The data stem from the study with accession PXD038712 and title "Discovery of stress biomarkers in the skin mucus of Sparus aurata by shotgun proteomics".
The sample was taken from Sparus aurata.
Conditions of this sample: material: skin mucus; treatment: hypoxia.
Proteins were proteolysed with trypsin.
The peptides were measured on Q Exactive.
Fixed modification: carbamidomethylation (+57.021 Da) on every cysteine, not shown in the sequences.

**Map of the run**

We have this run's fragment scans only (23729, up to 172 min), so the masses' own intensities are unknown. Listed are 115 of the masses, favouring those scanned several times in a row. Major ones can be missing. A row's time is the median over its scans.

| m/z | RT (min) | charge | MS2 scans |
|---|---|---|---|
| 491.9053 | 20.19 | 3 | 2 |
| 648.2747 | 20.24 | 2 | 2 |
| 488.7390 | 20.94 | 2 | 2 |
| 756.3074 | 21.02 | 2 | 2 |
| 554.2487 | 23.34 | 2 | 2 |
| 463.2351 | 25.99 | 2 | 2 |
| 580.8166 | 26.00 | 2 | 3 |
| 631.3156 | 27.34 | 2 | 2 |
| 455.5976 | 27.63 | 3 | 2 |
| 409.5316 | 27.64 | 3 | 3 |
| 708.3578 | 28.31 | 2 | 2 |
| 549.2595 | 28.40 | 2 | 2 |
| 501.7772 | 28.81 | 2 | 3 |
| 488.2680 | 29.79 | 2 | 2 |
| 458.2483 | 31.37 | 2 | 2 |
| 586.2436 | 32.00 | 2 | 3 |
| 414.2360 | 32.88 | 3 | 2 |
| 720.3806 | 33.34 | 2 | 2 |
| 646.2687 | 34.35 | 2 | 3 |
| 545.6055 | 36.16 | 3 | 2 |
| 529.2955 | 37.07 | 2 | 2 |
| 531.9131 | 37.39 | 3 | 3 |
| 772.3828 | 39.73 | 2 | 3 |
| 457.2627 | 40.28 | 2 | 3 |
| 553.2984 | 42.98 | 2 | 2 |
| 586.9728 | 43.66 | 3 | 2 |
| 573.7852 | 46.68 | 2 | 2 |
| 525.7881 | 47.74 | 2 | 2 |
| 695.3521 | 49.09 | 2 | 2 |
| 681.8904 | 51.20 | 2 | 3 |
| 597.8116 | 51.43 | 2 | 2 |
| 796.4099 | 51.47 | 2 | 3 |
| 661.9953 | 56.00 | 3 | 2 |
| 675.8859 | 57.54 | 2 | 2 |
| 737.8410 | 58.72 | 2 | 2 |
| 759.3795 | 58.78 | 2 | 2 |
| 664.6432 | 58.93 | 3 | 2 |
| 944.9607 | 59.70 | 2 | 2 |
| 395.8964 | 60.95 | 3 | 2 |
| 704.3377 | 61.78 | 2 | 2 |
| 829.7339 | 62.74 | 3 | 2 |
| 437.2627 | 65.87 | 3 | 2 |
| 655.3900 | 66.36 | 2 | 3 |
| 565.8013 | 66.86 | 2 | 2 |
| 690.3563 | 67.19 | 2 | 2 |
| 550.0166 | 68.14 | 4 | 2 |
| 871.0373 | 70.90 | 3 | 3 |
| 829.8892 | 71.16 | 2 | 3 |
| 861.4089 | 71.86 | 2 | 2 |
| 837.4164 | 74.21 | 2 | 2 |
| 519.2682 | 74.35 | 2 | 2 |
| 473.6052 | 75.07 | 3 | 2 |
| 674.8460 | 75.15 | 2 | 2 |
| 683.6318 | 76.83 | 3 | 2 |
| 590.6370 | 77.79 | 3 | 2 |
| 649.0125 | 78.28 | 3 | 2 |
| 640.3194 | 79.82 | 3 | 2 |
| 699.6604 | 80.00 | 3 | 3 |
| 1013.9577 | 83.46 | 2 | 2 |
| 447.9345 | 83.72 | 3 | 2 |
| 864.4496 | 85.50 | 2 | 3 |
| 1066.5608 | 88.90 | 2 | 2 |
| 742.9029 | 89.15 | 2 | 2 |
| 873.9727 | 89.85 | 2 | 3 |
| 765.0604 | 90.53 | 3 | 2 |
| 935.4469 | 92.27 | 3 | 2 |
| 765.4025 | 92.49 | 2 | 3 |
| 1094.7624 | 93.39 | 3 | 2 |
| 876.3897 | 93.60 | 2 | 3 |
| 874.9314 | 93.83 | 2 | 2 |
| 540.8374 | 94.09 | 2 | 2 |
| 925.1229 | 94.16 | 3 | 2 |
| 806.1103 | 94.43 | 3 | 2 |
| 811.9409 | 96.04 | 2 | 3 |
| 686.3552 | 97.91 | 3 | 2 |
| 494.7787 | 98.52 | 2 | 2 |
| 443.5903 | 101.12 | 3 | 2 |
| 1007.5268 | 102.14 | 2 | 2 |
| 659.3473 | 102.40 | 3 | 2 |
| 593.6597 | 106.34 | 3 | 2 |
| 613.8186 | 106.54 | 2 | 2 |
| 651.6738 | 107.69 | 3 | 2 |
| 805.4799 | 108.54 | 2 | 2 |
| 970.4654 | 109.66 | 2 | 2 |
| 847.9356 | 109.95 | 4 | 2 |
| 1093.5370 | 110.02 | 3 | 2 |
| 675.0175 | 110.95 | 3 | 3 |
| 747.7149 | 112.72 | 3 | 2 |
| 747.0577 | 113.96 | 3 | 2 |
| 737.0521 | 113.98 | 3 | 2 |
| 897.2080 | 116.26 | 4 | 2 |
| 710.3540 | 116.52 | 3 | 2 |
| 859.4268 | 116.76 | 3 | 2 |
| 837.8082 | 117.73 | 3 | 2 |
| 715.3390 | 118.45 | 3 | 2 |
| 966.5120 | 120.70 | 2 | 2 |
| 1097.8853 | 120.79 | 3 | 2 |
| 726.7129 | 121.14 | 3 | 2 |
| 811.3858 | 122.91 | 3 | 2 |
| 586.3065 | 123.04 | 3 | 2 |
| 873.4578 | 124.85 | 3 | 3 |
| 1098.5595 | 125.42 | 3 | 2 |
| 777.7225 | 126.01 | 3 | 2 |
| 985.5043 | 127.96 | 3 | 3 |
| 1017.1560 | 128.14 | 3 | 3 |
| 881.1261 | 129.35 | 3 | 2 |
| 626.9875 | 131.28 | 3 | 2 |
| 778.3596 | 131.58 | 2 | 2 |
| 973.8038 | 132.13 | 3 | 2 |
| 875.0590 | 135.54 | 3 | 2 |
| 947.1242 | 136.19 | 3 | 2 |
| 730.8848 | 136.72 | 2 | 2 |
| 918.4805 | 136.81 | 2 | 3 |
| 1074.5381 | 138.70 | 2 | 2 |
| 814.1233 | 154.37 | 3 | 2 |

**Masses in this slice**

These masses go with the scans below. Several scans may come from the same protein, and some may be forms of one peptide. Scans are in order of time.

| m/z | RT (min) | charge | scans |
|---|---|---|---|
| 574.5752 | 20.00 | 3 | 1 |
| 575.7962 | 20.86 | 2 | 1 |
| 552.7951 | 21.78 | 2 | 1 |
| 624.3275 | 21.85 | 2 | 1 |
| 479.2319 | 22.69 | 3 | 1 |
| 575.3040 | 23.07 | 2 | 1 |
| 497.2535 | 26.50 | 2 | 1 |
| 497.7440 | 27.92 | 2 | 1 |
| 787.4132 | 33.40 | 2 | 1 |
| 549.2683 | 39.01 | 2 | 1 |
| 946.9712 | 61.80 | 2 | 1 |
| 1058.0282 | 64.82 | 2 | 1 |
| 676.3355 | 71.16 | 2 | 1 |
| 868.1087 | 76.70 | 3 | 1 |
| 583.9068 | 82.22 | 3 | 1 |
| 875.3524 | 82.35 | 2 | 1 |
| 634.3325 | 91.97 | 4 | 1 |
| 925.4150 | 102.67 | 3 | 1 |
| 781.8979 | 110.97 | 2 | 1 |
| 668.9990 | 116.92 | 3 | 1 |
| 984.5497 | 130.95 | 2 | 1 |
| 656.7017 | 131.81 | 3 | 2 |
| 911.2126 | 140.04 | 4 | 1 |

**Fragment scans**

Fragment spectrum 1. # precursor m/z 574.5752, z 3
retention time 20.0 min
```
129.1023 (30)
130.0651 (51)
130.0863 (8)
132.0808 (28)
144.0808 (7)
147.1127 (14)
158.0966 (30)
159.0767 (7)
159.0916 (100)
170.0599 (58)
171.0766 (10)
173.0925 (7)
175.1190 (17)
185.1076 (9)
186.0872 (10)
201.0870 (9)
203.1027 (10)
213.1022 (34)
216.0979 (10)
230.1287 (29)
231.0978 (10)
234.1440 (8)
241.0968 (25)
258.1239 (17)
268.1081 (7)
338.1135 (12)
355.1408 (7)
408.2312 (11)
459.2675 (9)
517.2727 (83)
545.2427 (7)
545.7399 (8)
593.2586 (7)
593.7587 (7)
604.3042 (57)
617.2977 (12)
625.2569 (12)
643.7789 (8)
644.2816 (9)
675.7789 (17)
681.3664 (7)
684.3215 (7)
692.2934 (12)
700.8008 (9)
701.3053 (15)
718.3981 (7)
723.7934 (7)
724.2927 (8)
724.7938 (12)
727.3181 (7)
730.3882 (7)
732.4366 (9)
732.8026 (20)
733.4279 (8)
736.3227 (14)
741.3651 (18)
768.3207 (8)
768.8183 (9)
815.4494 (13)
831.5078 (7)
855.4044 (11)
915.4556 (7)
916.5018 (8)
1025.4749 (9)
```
Peak assignments: 175.12 y1, 517.27 y5, 604.30 y6, 741.37 y7, 855.40 y8, 545.24 y10++, 625.26 y11++, 675.78 y12++, 732.80 y13++, 768.32 y14++, 258.12 b2, 1025.47 y10-CH4SO, 593.26 y11-CH4SO++, 643.78 y12-CH4SO++, 700.80 y13-CH4SO++, 723.79 y13-H2O++, 724.29 y13-NH3++, 736.32 y14-CH4SO++, 355.14 b3-NH3, 230.13 a2, 159.09 immonium W, 545.74 y10++ isotope, 593.76 y11-CH4SO++ isotope, 644.28 y12-CH4SO++ isotope, 701.31 y13-CH4SO++ isotope, 724.79 y13-NH3++ isotope, 768.82 y14++ isotope
Interpretation: WANTCSM(ox)NHSPASSR
Estimated confidence: firm
Next best: none in contention

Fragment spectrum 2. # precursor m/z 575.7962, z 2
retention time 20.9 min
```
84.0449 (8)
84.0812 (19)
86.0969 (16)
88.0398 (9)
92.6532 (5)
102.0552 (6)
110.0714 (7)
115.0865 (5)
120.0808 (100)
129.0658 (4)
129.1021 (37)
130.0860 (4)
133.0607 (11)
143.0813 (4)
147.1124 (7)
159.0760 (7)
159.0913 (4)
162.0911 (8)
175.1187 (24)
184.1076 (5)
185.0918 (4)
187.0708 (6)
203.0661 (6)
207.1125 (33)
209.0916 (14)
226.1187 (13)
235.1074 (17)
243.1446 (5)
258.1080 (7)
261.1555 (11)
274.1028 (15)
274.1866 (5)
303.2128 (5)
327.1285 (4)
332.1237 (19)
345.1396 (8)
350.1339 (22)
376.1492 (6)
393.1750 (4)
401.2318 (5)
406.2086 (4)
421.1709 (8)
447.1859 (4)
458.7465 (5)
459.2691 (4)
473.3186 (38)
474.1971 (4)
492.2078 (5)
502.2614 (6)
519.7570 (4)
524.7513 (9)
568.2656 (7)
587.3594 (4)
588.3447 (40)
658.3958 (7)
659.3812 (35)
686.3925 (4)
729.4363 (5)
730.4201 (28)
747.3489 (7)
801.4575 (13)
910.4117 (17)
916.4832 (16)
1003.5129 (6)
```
Peak assignments: 175.12 y1, 303.21 y2, 473.32 y4, 588.34 y5, 659.38 y6, 730.42 y7, 801.46 y8, 401.23 y8++, 916.48 y9, 458.75 y9++, 1003.51 y10, 502.26 y10++, 235.11 b2, 350.13 b3, 421.17 b4, 492.21 b5, 332.12 b3-H2O, 474.20 b5-H2O, 207.11 a2, 393.18 a4, 115.09 int(AA-CO), 143.08 int(AA), 159.08 int(DA-CO), 187.07 int(DA), 203.07 int(SD), 258.11 int(DAA), 274.10 int(SDA), 345.14 int(SDAA), 84.08 immonium K-NH3, 86.10 immonium L/I, 88.04 immonium D, 120.08 immonium F
Interpretation: FSDAAAN(deam)GIKR
Estimated confidence: firm
Next best: none in contention

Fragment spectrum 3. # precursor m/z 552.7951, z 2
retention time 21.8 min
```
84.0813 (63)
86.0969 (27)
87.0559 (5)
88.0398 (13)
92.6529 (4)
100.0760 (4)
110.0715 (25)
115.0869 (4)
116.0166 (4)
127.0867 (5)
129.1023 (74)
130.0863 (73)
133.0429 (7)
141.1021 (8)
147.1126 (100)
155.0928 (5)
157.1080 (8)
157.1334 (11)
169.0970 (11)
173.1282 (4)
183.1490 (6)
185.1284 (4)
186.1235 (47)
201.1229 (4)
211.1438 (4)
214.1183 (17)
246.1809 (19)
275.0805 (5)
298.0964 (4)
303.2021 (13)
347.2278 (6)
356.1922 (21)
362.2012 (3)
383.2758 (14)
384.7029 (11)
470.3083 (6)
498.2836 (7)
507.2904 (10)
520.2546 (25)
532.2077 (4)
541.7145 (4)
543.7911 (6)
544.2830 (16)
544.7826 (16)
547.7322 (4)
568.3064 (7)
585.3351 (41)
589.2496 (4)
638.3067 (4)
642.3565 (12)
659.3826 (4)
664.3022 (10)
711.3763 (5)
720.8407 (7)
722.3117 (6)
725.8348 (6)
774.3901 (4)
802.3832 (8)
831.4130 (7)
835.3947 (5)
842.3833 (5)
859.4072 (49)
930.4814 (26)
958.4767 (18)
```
Peak assignments: 147.11 y1, 246.18 y2, 303.20 y3, 520.25 y5, 722.31 y7, 835.39 y8, 383.28 b3, 470.31 b4, 585.34 b5, 642.36 b6, 802.38 b7, 859.41 b8, 958.48 b9, 129.10 y1-H2O, 130.09 y1-NH3, 568.31 b5-NH3, 842.38 b8-NH3, 774.39 a7, 831.41 a8, 930.48 a9, 543.79 prec-H2O++, 544.28 prec-NH3++, 173.13 int(IS-CO), 201.12 int(IS), 275.08 int(GCG), 84.08 immonium K-NH3, 86.10 immonium L/I, 88.04 immonium D, 133.04 immonium C(cam), 544.78 prec-NH3++ isotope
Interpretation: RLISDGCGVK
Estimated confidence: firm
Next best: none in contention

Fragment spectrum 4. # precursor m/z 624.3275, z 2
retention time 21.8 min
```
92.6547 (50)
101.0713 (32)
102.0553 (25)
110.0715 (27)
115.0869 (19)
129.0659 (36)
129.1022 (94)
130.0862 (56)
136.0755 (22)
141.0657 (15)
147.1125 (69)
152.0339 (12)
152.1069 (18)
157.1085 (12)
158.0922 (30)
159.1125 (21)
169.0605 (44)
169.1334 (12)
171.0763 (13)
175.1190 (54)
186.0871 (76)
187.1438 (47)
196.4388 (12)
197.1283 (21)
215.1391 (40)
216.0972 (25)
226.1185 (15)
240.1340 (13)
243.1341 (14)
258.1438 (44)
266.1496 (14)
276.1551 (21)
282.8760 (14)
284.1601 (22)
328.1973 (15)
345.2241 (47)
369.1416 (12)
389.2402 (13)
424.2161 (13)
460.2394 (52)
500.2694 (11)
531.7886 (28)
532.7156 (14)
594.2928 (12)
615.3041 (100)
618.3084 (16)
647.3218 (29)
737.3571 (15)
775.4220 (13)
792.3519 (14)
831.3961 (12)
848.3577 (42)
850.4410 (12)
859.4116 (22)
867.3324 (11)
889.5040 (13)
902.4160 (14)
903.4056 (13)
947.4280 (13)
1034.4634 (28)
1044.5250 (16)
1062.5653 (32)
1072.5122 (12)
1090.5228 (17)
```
Peak assignments: 147.11 y1, 276.16 y2, 389.24 y3, 647.32 y5, 775.42 y6, 1062.57 y9, 531.79 y9++, 186.09 b2, 859.41 b8, 129.10 y1-H2O, 130.09 y1-NH3, 258.14 y2-H2O, 500.27 y4-H2O, 169.06 b2-NH3, 158.09 a2, 101.07 immonium Q, 102.06 immonium E
Interpretation: GQSSLKEEIEK
Estimated confidence: firm
Next best: none in contention

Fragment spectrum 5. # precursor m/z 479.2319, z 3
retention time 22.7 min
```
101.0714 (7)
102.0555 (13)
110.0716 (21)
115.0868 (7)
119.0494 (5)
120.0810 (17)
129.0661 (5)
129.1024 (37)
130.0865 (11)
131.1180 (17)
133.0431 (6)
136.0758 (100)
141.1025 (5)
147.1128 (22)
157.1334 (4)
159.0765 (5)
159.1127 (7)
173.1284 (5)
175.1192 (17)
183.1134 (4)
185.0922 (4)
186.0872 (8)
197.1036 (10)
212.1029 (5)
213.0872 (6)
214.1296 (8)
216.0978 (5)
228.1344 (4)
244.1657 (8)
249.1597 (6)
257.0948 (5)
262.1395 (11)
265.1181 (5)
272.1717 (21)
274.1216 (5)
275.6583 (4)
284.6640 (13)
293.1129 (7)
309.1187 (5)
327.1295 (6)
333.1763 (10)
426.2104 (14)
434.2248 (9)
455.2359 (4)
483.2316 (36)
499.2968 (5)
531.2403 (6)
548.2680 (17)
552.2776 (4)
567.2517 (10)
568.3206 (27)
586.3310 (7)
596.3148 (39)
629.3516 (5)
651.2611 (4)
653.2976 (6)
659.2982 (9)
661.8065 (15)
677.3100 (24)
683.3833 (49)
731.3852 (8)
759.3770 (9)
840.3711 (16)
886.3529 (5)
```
Peak assignments: 147.11 y1, 262.14 y2, 333.18 y3, 434.22 y4, 548.27 y5, 677.31 y6, 840.37 y7, 214.13 b2, 426.21 b4, 483.23 b5, 596.31 b6, 759.38 b7, 129.10 y1-H2O, 130.09 y1-NH3, 531.24 y5-NH3, 659.30 y6-H2O, 197.10 b2-NH3, 455.24 a5, 568.32 a6, 731.39 a7, 185.09 int(PD-CO), 213.09 int(PD), 216.10 int(NT), 265.12 int(YE-CO), 293.11 int(YE), 102.06 immonium E, 136.08 immonium Y
Interpretation: GRPDGLYENTADK
Estimated confidence: firm
Next best: none in contention

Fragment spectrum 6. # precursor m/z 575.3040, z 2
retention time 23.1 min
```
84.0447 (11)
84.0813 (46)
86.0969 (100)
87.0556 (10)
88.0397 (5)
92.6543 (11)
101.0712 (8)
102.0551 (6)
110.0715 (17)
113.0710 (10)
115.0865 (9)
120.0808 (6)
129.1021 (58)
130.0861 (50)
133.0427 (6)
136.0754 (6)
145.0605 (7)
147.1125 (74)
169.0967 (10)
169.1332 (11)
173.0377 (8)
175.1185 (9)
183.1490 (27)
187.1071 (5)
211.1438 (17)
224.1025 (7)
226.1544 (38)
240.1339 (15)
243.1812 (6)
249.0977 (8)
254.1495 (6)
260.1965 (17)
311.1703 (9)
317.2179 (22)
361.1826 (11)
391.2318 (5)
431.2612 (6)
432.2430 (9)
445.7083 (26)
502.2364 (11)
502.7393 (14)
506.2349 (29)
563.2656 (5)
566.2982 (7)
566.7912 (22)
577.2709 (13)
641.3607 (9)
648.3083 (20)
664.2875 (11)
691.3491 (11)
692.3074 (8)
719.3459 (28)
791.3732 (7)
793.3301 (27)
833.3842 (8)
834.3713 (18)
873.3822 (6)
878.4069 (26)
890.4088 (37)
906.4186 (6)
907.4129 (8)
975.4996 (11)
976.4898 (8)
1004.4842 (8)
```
Peak assignments: 147.11 y1, 260.20 y2, 317.22 y3, 431.26 y4, 506.23 b4, 577.27 b5, 648.31 b6, 719.35 b7, 833.38 b8, 890.41 b9, 445.71 b9++, 129.10 y1-H2O, 130.09 y1-NH3, 873.38 b9-NH3, 691.35 a7, 566.30 prec-H2O++, 566.79 prec-NH3++, 84.08 immonium K-NH3, 86.10 immonium L/I, 87.06 immonium N, 88.04 immonium D, 120.08 immonium F
Interpretation: RFSDAAANGIK
Estimated confidence: firm
Next best: none in contention

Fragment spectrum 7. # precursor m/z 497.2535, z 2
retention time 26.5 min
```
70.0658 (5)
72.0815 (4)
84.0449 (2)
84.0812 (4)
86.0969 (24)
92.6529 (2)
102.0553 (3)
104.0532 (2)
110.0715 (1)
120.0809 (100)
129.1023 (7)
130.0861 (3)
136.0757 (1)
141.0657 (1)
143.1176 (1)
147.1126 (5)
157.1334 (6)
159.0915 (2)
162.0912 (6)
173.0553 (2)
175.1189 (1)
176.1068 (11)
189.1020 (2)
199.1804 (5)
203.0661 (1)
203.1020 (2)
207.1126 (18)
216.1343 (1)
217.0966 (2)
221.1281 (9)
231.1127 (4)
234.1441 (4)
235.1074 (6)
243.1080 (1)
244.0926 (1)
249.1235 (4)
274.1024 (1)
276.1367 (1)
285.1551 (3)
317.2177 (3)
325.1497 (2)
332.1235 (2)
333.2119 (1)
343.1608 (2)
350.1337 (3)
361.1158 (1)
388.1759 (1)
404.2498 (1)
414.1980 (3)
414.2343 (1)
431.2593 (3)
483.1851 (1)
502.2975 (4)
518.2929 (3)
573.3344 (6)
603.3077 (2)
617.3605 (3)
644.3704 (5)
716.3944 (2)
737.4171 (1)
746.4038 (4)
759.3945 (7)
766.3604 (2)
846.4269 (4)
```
Against scan 6, this peptide measures about 156.10 Da lighter. Shared peaks include that scan's y1, y3 and y4. Moved by the same mass: scan 6's b4 to 350.13 (b3 here).
Peak assignments: 147.11 y1, 317.22 y3, 431.26 y4, 502.30 y5, 573.33 y6, 644.37 y7, 759.39 y8, 846.43 y9, 235.11 b2, 350.13 b3, 129.10 y1-H2O, 130.09 y1-NH3, 414.23 y4-NH3, 217.10 b2-H2O, 332.12 b3-H2O, 207.11 a2, 203.07 int(SD), 243.11 int(ANG), 274.10 int(SDA), 285.16 int(NGI), 84.08 immonium K-NH3, 86.10 immonium L/I, 120.08 immonium F
Interpretation: FSDAAANGIK
Estimated confidence: firm
Next best: none in contention

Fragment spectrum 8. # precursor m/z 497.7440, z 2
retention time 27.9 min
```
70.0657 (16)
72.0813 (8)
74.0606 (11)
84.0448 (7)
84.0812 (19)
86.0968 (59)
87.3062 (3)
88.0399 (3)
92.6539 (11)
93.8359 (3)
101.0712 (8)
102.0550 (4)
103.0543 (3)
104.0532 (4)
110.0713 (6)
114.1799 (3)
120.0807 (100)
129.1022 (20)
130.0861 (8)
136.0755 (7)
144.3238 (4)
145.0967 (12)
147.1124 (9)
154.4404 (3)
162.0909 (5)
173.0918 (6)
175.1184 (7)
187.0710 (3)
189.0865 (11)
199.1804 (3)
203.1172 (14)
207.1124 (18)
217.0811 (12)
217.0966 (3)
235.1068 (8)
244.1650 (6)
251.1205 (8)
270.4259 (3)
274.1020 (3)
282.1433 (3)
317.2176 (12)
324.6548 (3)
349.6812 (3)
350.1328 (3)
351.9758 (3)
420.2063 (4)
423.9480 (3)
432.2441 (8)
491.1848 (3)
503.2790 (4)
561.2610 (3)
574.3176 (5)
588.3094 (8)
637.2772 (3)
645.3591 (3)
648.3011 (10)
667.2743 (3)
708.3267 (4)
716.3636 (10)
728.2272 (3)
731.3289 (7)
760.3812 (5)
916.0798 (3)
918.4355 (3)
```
Relative to scan 7, the neutral mass is about 0.98 Da heavier. Shared peaks include that scan's b2, b3, y1 and y3. Shifted by that mass: scan 7's y4 to 432.24, y5 to 503.28, y6 to 574.32, y7 to 645.36, y8 to 760.38.
Peak assignments: 147.11 y1, 317.22 y3, 432.24 y4, 503.28 y5, 574.32 y6, 645.36 y7, 760.38 y8, 235.11 b2, 350.13 b3, 129.10 y1-H2O, 130.09 y1-NH3, 217.10 b2-H2O, 207.11 a2, 187.07 int(DA), 274.10 int(SDA), 84.08 immonium K-NH3, 86.10 immonium L/I, 88.04 immonium D, 120.08 immonium F
Interpretation: FSDAAAN(deam)GIK
Estimated confidence: firm
Next best: none in contention

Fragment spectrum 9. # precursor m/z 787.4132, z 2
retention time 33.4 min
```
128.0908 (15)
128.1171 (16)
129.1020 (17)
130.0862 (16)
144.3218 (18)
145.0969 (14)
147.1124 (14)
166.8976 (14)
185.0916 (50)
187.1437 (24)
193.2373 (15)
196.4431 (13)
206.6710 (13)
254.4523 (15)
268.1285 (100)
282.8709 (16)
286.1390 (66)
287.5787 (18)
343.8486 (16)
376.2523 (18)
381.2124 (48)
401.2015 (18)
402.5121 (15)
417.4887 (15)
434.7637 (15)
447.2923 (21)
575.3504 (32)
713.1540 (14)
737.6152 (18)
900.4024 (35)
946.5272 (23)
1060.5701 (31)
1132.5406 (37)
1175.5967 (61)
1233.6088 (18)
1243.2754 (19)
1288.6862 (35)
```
Peak assignments: 147.11 y1, 376.25 y3, 447.29 y4, 575.35 y5, 946.53 y9, 1060.57 y10, 1175.60 y11, 1288.69 y12, 185.09 b2, 286.14 b3, 900.40 b9, 129.10 y1-H2O, 130.09 y1-NH3, 268.13 b3-H2O, 381.21 b4-H2O, 401.20 int(ATID)
Interpretation: (ac)-AATIDNSNAVQATKK
Estimated confidence: firm
Next best: none in contention

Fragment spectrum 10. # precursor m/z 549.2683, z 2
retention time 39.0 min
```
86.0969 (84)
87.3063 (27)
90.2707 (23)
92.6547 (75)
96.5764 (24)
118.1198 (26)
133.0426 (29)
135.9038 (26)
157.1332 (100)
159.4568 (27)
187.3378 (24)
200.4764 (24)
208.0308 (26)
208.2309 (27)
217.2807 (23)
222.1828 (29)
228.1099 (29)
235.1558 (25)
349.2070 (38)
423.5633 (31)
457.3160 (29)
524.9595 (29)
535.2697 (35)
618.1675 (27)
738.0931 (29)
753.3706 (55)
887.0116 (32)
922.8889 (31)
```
Peak assignments: 349.21 y3, 535.27 y5, 753.37 y7, 157.13 a2, 86.10 immonium L/I, 133.04 immonium C(cam)
Interpretation: AICAFADTTK
Estimated confidence: good
Next best: none in contention

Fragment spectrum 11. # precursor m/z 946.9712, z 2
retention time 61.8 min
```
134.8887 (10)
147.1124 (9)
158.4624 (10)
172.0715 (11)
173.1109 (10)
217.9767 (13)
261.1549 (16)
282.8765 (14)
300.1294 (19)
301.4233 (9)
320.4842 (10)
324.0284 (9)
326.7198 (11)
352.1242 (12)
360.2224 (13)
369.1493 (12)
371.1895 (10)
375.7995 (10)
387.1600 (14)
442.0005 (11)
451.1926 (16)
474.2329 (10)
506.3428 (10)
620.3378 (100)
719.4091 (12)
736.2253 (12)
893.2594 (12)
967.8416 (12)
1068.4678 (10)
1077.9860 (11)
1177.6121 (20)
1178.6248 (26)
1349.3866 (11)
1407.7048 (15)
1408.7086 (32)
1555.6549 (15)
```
Peak assignments: 147.11 y1, 261.15 y2, 360.22 y3, 620.34 y5, 719.41 y6, 1177.61 y11, 1407.70 y13, 172.07 b2, 300.13 b3, 387.16 b4, 369.15 b4-H2O, 474.23 int(NVPY), 1178.62 y11 isotope
Interpretation: NGQSVTEGTSVNVPYVNK
Estimated confidence: firm
Next best: none in contention

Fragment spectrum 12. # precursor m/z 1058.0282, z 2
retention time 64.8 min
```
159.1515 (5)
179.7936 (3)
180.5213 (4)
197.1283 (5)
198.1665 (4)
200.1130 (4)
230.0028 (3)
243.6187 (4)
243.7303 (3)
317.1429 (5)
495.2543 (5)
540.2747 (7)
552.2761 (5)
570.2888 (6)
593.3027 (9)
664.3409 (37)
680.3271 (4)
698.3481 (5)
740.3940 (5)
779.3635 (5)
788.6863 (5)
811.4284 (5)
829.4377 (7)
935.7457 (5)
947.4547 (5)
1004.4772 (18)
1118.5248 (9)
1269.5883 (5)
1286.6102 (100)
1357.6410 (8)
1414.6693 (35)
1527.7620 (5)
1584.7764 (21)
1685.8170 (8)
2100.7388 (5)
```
Peak assignments: 593.30 y5, 664.34 y6, 779.36 y7, 947.45 y9, 1004.48 y10, 1118.52 y11, 1286.61 y13, 1357.64 y14, 1414.67 y15, 1527.76 y16, 1584.78 y17, 1685.82 y18, 829.44 b10, 1269.59 y13-NH3, 570.29 b7-H2O, 740.39 b9-H2O, 811.43 b10-H2O, 317.14 int(STGA)
Interpretation: LSTGATGLGAPANGPADAGPYTR
Estimated confidence: firm
Next best: none in contention

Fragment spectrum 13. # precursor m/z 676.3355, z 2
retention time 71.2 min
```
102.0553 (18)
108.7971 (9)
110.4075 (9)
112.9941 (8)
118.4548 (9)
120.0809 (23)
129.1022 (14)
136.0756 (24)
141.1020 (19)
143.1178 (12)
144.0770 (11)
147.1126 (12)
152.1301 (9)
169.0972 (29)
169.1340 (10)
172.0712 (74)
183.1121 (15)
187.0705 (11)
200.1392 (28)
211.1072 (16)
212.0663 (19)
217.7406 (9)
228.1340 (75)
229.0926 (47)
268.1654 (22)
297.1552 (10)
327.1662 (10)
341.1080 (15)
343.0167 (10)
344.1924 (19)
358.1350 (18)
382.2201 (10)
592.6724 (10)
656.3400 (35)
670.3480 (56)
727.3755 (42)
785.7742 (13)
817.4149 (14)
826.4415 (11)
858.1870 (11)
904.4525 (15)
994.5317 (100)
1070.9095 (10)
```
Peak assignments: 147.11 y1, 656.34 y5, 727.38 y6, 826.44 y7, 994.53 y9, 172.07 b2, 229.09 b3, 358.14 b4, 129.10 y1-H2O, 212.07 b3-NH3, 341.11 b4-NH3, 144.08 a2, 141.10 int(PA-CO), 169.10 int(PA), 187.07 int(GE), 268.17 int(PAV), 102.06 immonium E, 120.08 immonium F
Interpretation: NGGEPAVAFQFSK
Estimated confidence: firm
Next best: none in contention

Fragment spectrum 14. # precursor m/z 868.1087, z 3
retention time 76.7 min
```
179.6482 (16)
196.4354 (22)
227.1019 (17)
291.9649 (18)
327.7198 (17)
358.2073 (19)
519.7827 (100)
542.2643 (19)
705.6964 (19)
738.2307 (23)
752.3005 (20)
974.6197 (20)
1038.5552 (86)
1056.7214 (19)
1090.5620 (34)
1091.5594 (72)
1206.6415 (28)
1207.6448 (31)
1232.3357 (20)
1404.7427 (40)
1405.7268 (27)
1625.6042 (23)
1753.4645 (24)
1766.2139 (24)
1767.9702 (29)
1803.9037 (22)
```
Peak assignments: 358.21 y3, 1038.56 y10, 519.78 y10++, 1206.64 y12, 1404.74 y14, 1207.64 y12 isotope
Interpretation: GALEAANEAAAASAPTPAPPQGSLTPNK
Estimated confidence: tentative
Next best: none in contention

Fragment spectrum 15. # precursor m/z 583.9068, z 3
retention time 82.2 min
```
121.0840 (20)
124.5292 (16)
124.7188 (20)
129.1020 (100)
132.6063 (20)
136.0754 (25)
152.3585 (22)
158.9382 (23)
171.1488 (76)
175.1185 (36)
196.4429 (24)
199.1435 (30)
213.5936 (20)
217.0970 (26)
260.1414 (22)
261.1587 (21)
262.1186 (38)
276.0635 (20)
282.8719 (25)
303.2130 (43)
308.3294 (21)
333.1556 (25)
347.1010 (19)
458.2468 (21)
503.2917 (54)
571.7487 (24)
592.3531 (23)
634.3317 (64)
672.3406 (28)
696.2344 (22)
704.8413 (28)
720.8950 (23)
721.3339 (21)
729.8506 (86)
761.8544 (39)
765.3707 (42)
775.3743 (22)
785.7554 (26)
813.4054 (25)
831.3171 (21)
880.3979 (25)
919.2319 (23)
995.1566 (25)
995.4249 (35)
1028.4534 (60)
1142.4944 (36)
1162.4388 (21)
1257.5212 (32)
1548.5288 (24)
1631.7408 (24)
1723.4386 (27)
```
Peak assignments: 175.12 y1, 303.21 y2, 503.29 y4, 634.33 y5, 765.37 y6, 880.40 y7, 995.42 y8, 1142.49 y9, 571.75 y9++, 1257.52 y10, 262.12 b2, 333.16 b3, 347.10 int(ACD)
Interpretation: FNACDFDDMMAEKR
Estimated confidence: firm
Next best: none in contention

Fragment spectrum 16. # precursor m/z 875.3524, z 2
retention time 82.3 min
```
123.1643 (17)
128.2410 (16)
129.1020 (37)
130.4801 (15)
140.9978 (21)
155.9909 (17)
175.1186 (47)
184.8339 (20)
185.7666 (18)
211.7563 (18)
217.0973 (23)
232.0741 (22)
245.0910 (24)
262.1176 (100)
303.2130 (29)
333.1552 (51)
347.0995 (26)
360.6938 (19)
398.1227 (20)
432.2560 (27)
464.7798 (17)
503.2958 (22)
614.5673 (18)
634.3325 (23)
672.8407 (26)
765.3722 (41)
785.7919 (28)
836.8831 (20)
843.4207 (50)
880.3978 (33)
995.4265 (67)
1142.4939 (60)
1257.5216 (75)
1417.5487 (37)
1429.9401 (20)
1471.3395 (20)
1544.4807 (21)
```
Same neutral mass as scan 15, at another charge and at about the same time. The peaks in common include that scan's y2, y4, y5, y6, y7, y8, y9 and y10.
Peak assignments: 175.12 y1, 303.21 y2, 432.26 y3, 503.30 y4, 634.33 y5, 765.37 y6, 880.40 y7, 995.43 y8, 1142.49 y9, 1257.52 y10, 1417.55 y11, 262.12 b2, 333.16 b3, 245.09 b2-NH3, 232.07 int(AC), 347.10 int(ACD)
Interpretation: FNACDFDDMMAEKR
Estimated confidence: firm
Next best: none in contention

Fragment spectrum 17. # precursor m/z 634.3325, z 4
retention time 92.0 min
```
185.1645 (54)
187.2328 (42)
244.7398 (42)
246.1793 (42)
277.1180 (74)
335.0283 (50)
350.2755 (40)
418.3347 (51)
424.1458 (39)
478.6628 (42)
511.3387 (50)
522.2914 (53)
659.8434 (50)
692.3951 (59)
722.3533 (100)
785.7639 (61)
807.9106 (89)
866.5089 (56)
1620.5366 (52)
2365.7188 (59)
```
Peak assignments: 246.18 y2, 522.29 y4, 692.40 y6, 722.35 b12++, 185.16 a2
Interpretation: IVSRTDELREEDIGTGAGLFEVK
Estimated confidence: tentative
Next best: none in contention

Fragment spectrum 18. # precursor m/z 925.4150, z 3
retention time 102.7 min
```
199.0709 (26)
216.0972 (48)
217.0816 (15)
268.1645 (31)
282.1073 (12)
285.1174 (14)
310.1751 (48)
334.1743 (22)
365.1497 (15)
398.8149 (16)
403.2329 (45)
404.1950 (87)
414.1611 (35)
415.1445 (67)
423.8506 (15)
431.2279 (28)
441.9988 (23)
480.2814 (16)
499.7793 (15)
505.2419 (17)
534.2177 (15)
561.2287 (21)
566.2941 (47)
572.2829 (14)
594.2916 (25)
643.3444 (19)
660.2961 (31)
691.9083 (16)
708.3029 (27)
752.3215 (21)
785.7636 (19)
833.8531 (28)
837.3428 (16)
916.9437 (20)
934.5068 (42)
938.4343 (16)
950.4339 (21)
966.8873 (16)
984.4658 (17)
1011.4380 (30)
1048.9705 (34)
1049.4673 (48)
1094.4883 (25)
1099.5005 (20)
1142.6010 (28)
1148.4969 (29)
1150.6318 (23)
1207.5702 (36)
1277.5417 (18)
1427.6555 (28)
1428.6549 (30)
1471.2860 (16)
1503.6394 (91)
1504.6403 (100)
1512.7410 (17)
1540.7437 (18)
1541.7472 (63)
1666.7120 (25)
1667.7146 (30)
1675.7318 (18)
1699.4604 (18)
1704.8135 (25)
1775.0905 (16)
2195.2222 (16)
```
Peak assignments: 404.20 y3, 505.24 y4, 1011.44 y8, 1148.50 y9, 1277.54 y10, 1503.64 y12, 752.32 y12++, 1666.71 y13, 833.85 y13++, 1048.97 y17++, 216.10 b2, 199.07 b2-NH3, 414.16 b4-H2O, 415.14 b4-NH3, 561.23 b5-H2O, 660.30 b6-H2O, 268.16 int(PLG), 334.17 int(LGY), 431.23 int(PLGY), 594.29 int(PLGYY), 1049.47 y17++ isotope, 1504.64 y12 isotope, 1667.71 y13 isotope
Interpretation: QSTDFVPLGYYPEEHFTEETPCK
Estimated confidence: good
Next best: none in contention

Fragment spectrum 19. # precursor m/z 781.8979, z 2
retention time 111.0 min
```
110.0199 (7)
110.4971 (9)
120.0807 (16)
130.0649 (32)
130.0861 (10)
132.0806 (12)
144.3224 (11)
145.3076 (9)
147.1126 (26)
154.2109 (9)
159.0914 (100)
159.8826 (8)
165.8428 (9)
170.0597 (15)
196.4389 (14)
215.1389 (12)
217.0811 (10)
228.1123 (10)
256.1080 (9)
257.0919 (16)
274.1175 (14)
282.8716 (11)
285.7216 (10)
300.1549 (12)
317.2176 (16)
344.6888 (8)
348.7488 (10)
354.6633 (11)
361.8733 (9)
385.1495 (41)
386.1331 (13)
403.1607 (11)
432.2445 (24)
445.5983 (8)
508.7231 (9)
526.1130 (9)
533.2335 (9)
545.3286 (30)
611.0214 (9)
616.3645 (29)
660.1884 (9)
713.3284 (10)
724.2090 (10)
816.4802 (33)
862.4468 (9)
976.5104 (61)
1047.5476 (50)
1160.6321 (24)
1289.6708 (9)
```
Peak assignments: 147.11 y1, 317.22 y3, 432.24 y4, 545.33 y5, 616.36 y6, 816.48 y8, 976.51 y9, 1047.55 y10, 1160.63 y11, 1289.67 y12, 274.12 b2, 403.16 b3, 130.09 y1-NH3, 256.11 b2-H2O, 385.15 b3-H2O, 217.08 int(SE), 300.15 int(ALD), 159.09 immonium W
Interpretation: WSELACSIALDAVK
Estimated confidence: firm
Next best: none in contention

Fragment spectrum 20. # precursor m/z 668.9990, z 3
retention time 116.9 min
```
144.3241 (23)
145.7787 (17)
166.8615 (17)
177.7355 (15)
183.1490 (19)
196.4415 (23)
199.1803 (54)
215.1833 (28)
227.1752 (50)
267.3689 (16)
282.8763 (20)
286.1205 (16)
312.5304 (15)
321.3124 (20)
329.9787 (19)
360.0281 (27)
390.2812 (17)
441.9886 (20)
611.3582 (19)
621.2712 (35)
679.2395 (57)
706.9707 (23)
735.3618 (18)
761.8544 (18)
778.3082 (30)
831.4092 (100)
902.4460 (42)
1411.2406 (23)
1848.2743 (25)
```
Peak assignments: 621.27 y5, 831.41 y7, 902.45 y8, 227.18 b2, 611.36 b6, 199.18 a2, 286.12 int(PGM), 679.24 int(PGMYDD)
Interpretation: ILVPGMYDDVAPLTDEEK
Estimated confidence: good
Next best: none in contention

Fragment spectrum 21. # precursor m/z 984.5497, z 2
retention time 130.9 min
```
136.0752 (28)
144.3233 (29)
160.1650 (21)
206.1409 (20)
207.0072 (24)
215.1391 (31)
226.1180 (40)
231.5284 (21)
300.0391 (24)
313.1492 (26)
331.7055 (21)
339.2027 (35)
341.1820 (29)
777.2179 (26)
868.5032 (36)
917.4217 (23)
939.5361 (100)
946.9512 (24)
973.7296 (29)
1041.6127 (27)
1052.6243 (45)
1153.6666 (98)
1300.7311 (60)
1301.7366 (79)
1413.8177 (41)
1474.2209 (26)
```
Peak assignments: 868.50 y8, 939.54 y9, 1052.62 y10, 1153.67 y11, 1300.73 y12, 1413.82 y13, 215.14 a2, 226.12 int(PQ), 313.15 int(SPQ), 339.20 int(PQL), 1301.74 y12 isotope
Interpretation: EISPQLFTIATLTGHAIR
Estimated confidence: good
Next best: none in contention

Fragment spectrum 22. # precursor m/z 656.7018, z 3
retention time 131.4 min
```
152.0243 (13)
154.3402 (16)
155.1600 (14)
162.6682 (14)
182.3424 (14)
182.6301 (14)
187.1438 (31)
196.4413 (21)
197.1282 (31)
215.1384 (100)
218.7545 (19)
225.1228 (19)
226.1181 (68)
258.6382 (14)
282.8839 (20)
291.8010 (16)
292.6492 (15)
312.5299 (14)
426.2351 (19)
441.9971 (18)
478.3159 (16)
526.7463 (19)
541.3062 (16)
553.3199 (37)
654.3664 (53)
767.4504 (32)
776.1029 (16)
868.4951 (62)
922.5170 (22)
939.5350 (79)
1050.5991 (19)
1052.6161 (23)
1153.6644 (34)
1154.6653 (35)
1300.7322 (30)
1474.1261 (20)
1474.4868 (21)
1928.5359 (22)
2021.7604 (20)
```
The same neutral mass as scan 21, at another charge and at about the same time. The peaks in common include scan 21's y8, y9, y10, y11 and y12.
Peak assignments: 553.32 y5, 654.37 y6, 767.45 y7, 868.50 y8, 939.54 y9, 1052.62 y10, 1153.66 y11, 1300.73 y12, 426.24 y8-NH3++, 225.12 b2-H2O, 215.14 a2, 226.12 int(PQ), 1154.67 y11 isotope
Interpretation: EISPQLFTIATLTGHAIR
Estimated confidence: good
Next best: none in contention

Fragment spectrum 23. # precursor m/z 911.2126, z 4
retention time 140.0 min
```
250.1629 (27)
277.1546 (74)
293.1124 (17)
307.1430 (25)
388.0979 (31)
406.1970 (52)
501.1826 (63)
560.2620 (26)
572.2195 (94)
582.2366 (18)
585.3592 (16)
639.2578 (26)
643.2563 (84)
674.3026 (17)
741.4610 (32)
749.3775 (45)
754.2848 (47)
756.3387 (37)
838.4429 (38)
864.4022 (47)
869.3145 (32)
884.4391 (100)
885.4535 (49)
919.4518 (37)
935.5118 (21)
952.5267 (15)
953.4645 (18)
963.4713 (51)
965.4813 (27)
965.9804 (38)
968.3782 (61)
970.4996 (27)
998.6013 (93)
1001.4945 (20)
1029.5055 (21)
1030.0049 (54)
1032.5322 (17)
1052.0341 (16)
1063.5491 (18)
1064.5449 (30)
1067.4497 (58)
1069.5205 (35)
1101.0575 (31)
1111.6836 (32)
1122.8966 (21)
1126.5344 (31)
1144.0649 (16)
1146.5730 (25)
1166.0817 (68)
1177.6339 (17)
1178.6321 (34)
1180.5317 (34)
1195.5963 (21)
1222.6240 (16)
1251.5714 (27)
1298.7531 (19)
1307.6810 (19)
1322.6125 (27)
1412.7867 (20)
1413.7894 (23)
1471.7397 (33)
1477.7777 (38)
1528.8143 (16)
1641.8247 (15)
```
Peak assignments: 585.36 y5, 741.46 y6, 998.60 y9, 1111.68 y10, 1412.79 y12, 885.45 y15++, 965.48 y16++, 1029.51 y18++, 277.15 b2, 406.20 b3, 1146.57 b10, 1471.74 b13, 1322.61 b23++, 1122.90 b30+++, 965.98 y16++ isotope, 1413.79 y12 isotope
Interpretation: LYELDGLREGPIDLGACNQDDWISAVRPVIEK
Estimated confidence: good
Next best: none in contention

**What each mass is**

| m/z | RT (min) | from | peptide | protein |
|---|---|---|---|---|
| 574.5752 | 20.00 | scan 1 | WANTCSM(ox)NHSPASSR | a variant or close relative of CRISP3 |
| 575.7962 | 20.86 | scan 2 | FSDAAAN(deam)GIKR | Zgc:152830 (A0A671U9K6) |
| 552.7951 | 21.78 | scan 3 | RLISDGCGVK | RPL10L |
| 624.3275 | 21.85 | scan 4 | GQSSLKEEIEK | Lipoxygenase domain-containing protein (A0A671X1L3) |
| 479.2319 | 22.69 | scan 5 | GRPDGLYENTADK | chitinase (A0A671V8G3) |
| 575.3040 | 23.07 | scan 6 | RFSDAAANGIK | Zgc:152830 (A0A671U9K6) |
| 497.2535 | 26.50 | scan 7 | FSDAAANGIK | Zgc:152830 (A0A671U9K6) |
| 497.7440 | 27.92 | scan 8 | FSDAAAN(deam)GIK | Zgc:152830 (A0A671U9K6) |
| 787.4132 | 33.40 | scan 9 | (ac)-AATIDNSNAVQATKK | VBP1 |
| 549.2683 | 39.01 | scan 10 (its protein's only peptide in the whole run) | AICAFADTTK | Si:dkey-87o1.2 (A0A671X3P8) (rests on one peptide) |
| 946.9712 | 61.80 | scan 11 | NGQSVTEGTSVNVPYVNK | a variant or close relative of HLA class II histocompatibility antigen, DP alpha 1 chain-like (A0A671TW68) |
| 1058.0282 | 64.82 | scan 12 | LSTGATGLGAPANGPADAGPYTR | chitinase (A0A671V8G3) |
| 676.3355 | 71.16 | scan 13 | NGGEPAVAFQFSK | HNRNPU |
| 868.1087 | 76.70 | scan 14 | GALEAANEAAAASAPTPAPPQGSLTPNK (uncertain) | PRRC2C, if the peptide is right |
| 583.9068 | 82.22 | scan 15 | FNACDFDDMMAEKR | RPL10L |
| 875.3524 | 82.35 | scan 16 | FNACDFDDMMAEKR | RPL10L |
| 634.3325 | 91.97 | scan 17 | IVSRTDELREEDIGTGAGLFEVK (uncertain) | CCT3, if the peptide is right |
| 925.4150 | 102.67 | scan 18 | QSTDFVPLGYYPEEHFTEETPCK | Lipoxygenase domain-containing protein (A0A671X1L3) |
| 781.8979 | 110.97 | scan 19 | WSELACSIALDAVK | CCT3 |
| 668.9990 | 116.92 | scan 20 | ILVPGMYDDVAPLTDEEK | CNDP2 |
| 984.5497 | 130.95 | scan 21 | EISPQLFTIATLTGHAIR | Zgc:152830 (A0A671U9K6) |
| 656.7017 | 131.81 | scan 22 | EISPQLFTIATLTGHAIR | Zgc:152830 (A0A671U9K6) |
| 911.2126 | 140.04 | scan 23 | LYELDGLREGPIDLGACNQDDWISAVRPVIEK | UCHL5 |

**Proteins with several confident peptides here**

- Scans 2, 6, 7, 8, 21 and 22: 4 peptides of Zgc:152830 (zgc:152830, A0A671U9K6). These scans cover residues 87-98 and 368-385 of its 517 residues.
- Scans 3, 15 and 16: 2 peptides of Ribosomal protein L10 (RPL10L, A0A671XXB7). These scans cover residues 176-198 of its 215 residues.
- Scans 4 and 18: 2 peptides of Lipoxygenase domain-containing protein (LOC115591220, A0A671X1L3). These scans cover residues 208-218 and 546-568 of its 609 residues.
- Scans 5 and 12: 2 peptides of chitinase (LOC115583589, A0A671V8G3). These scans cover residues 272-294 and 409-421 of its 453 residues.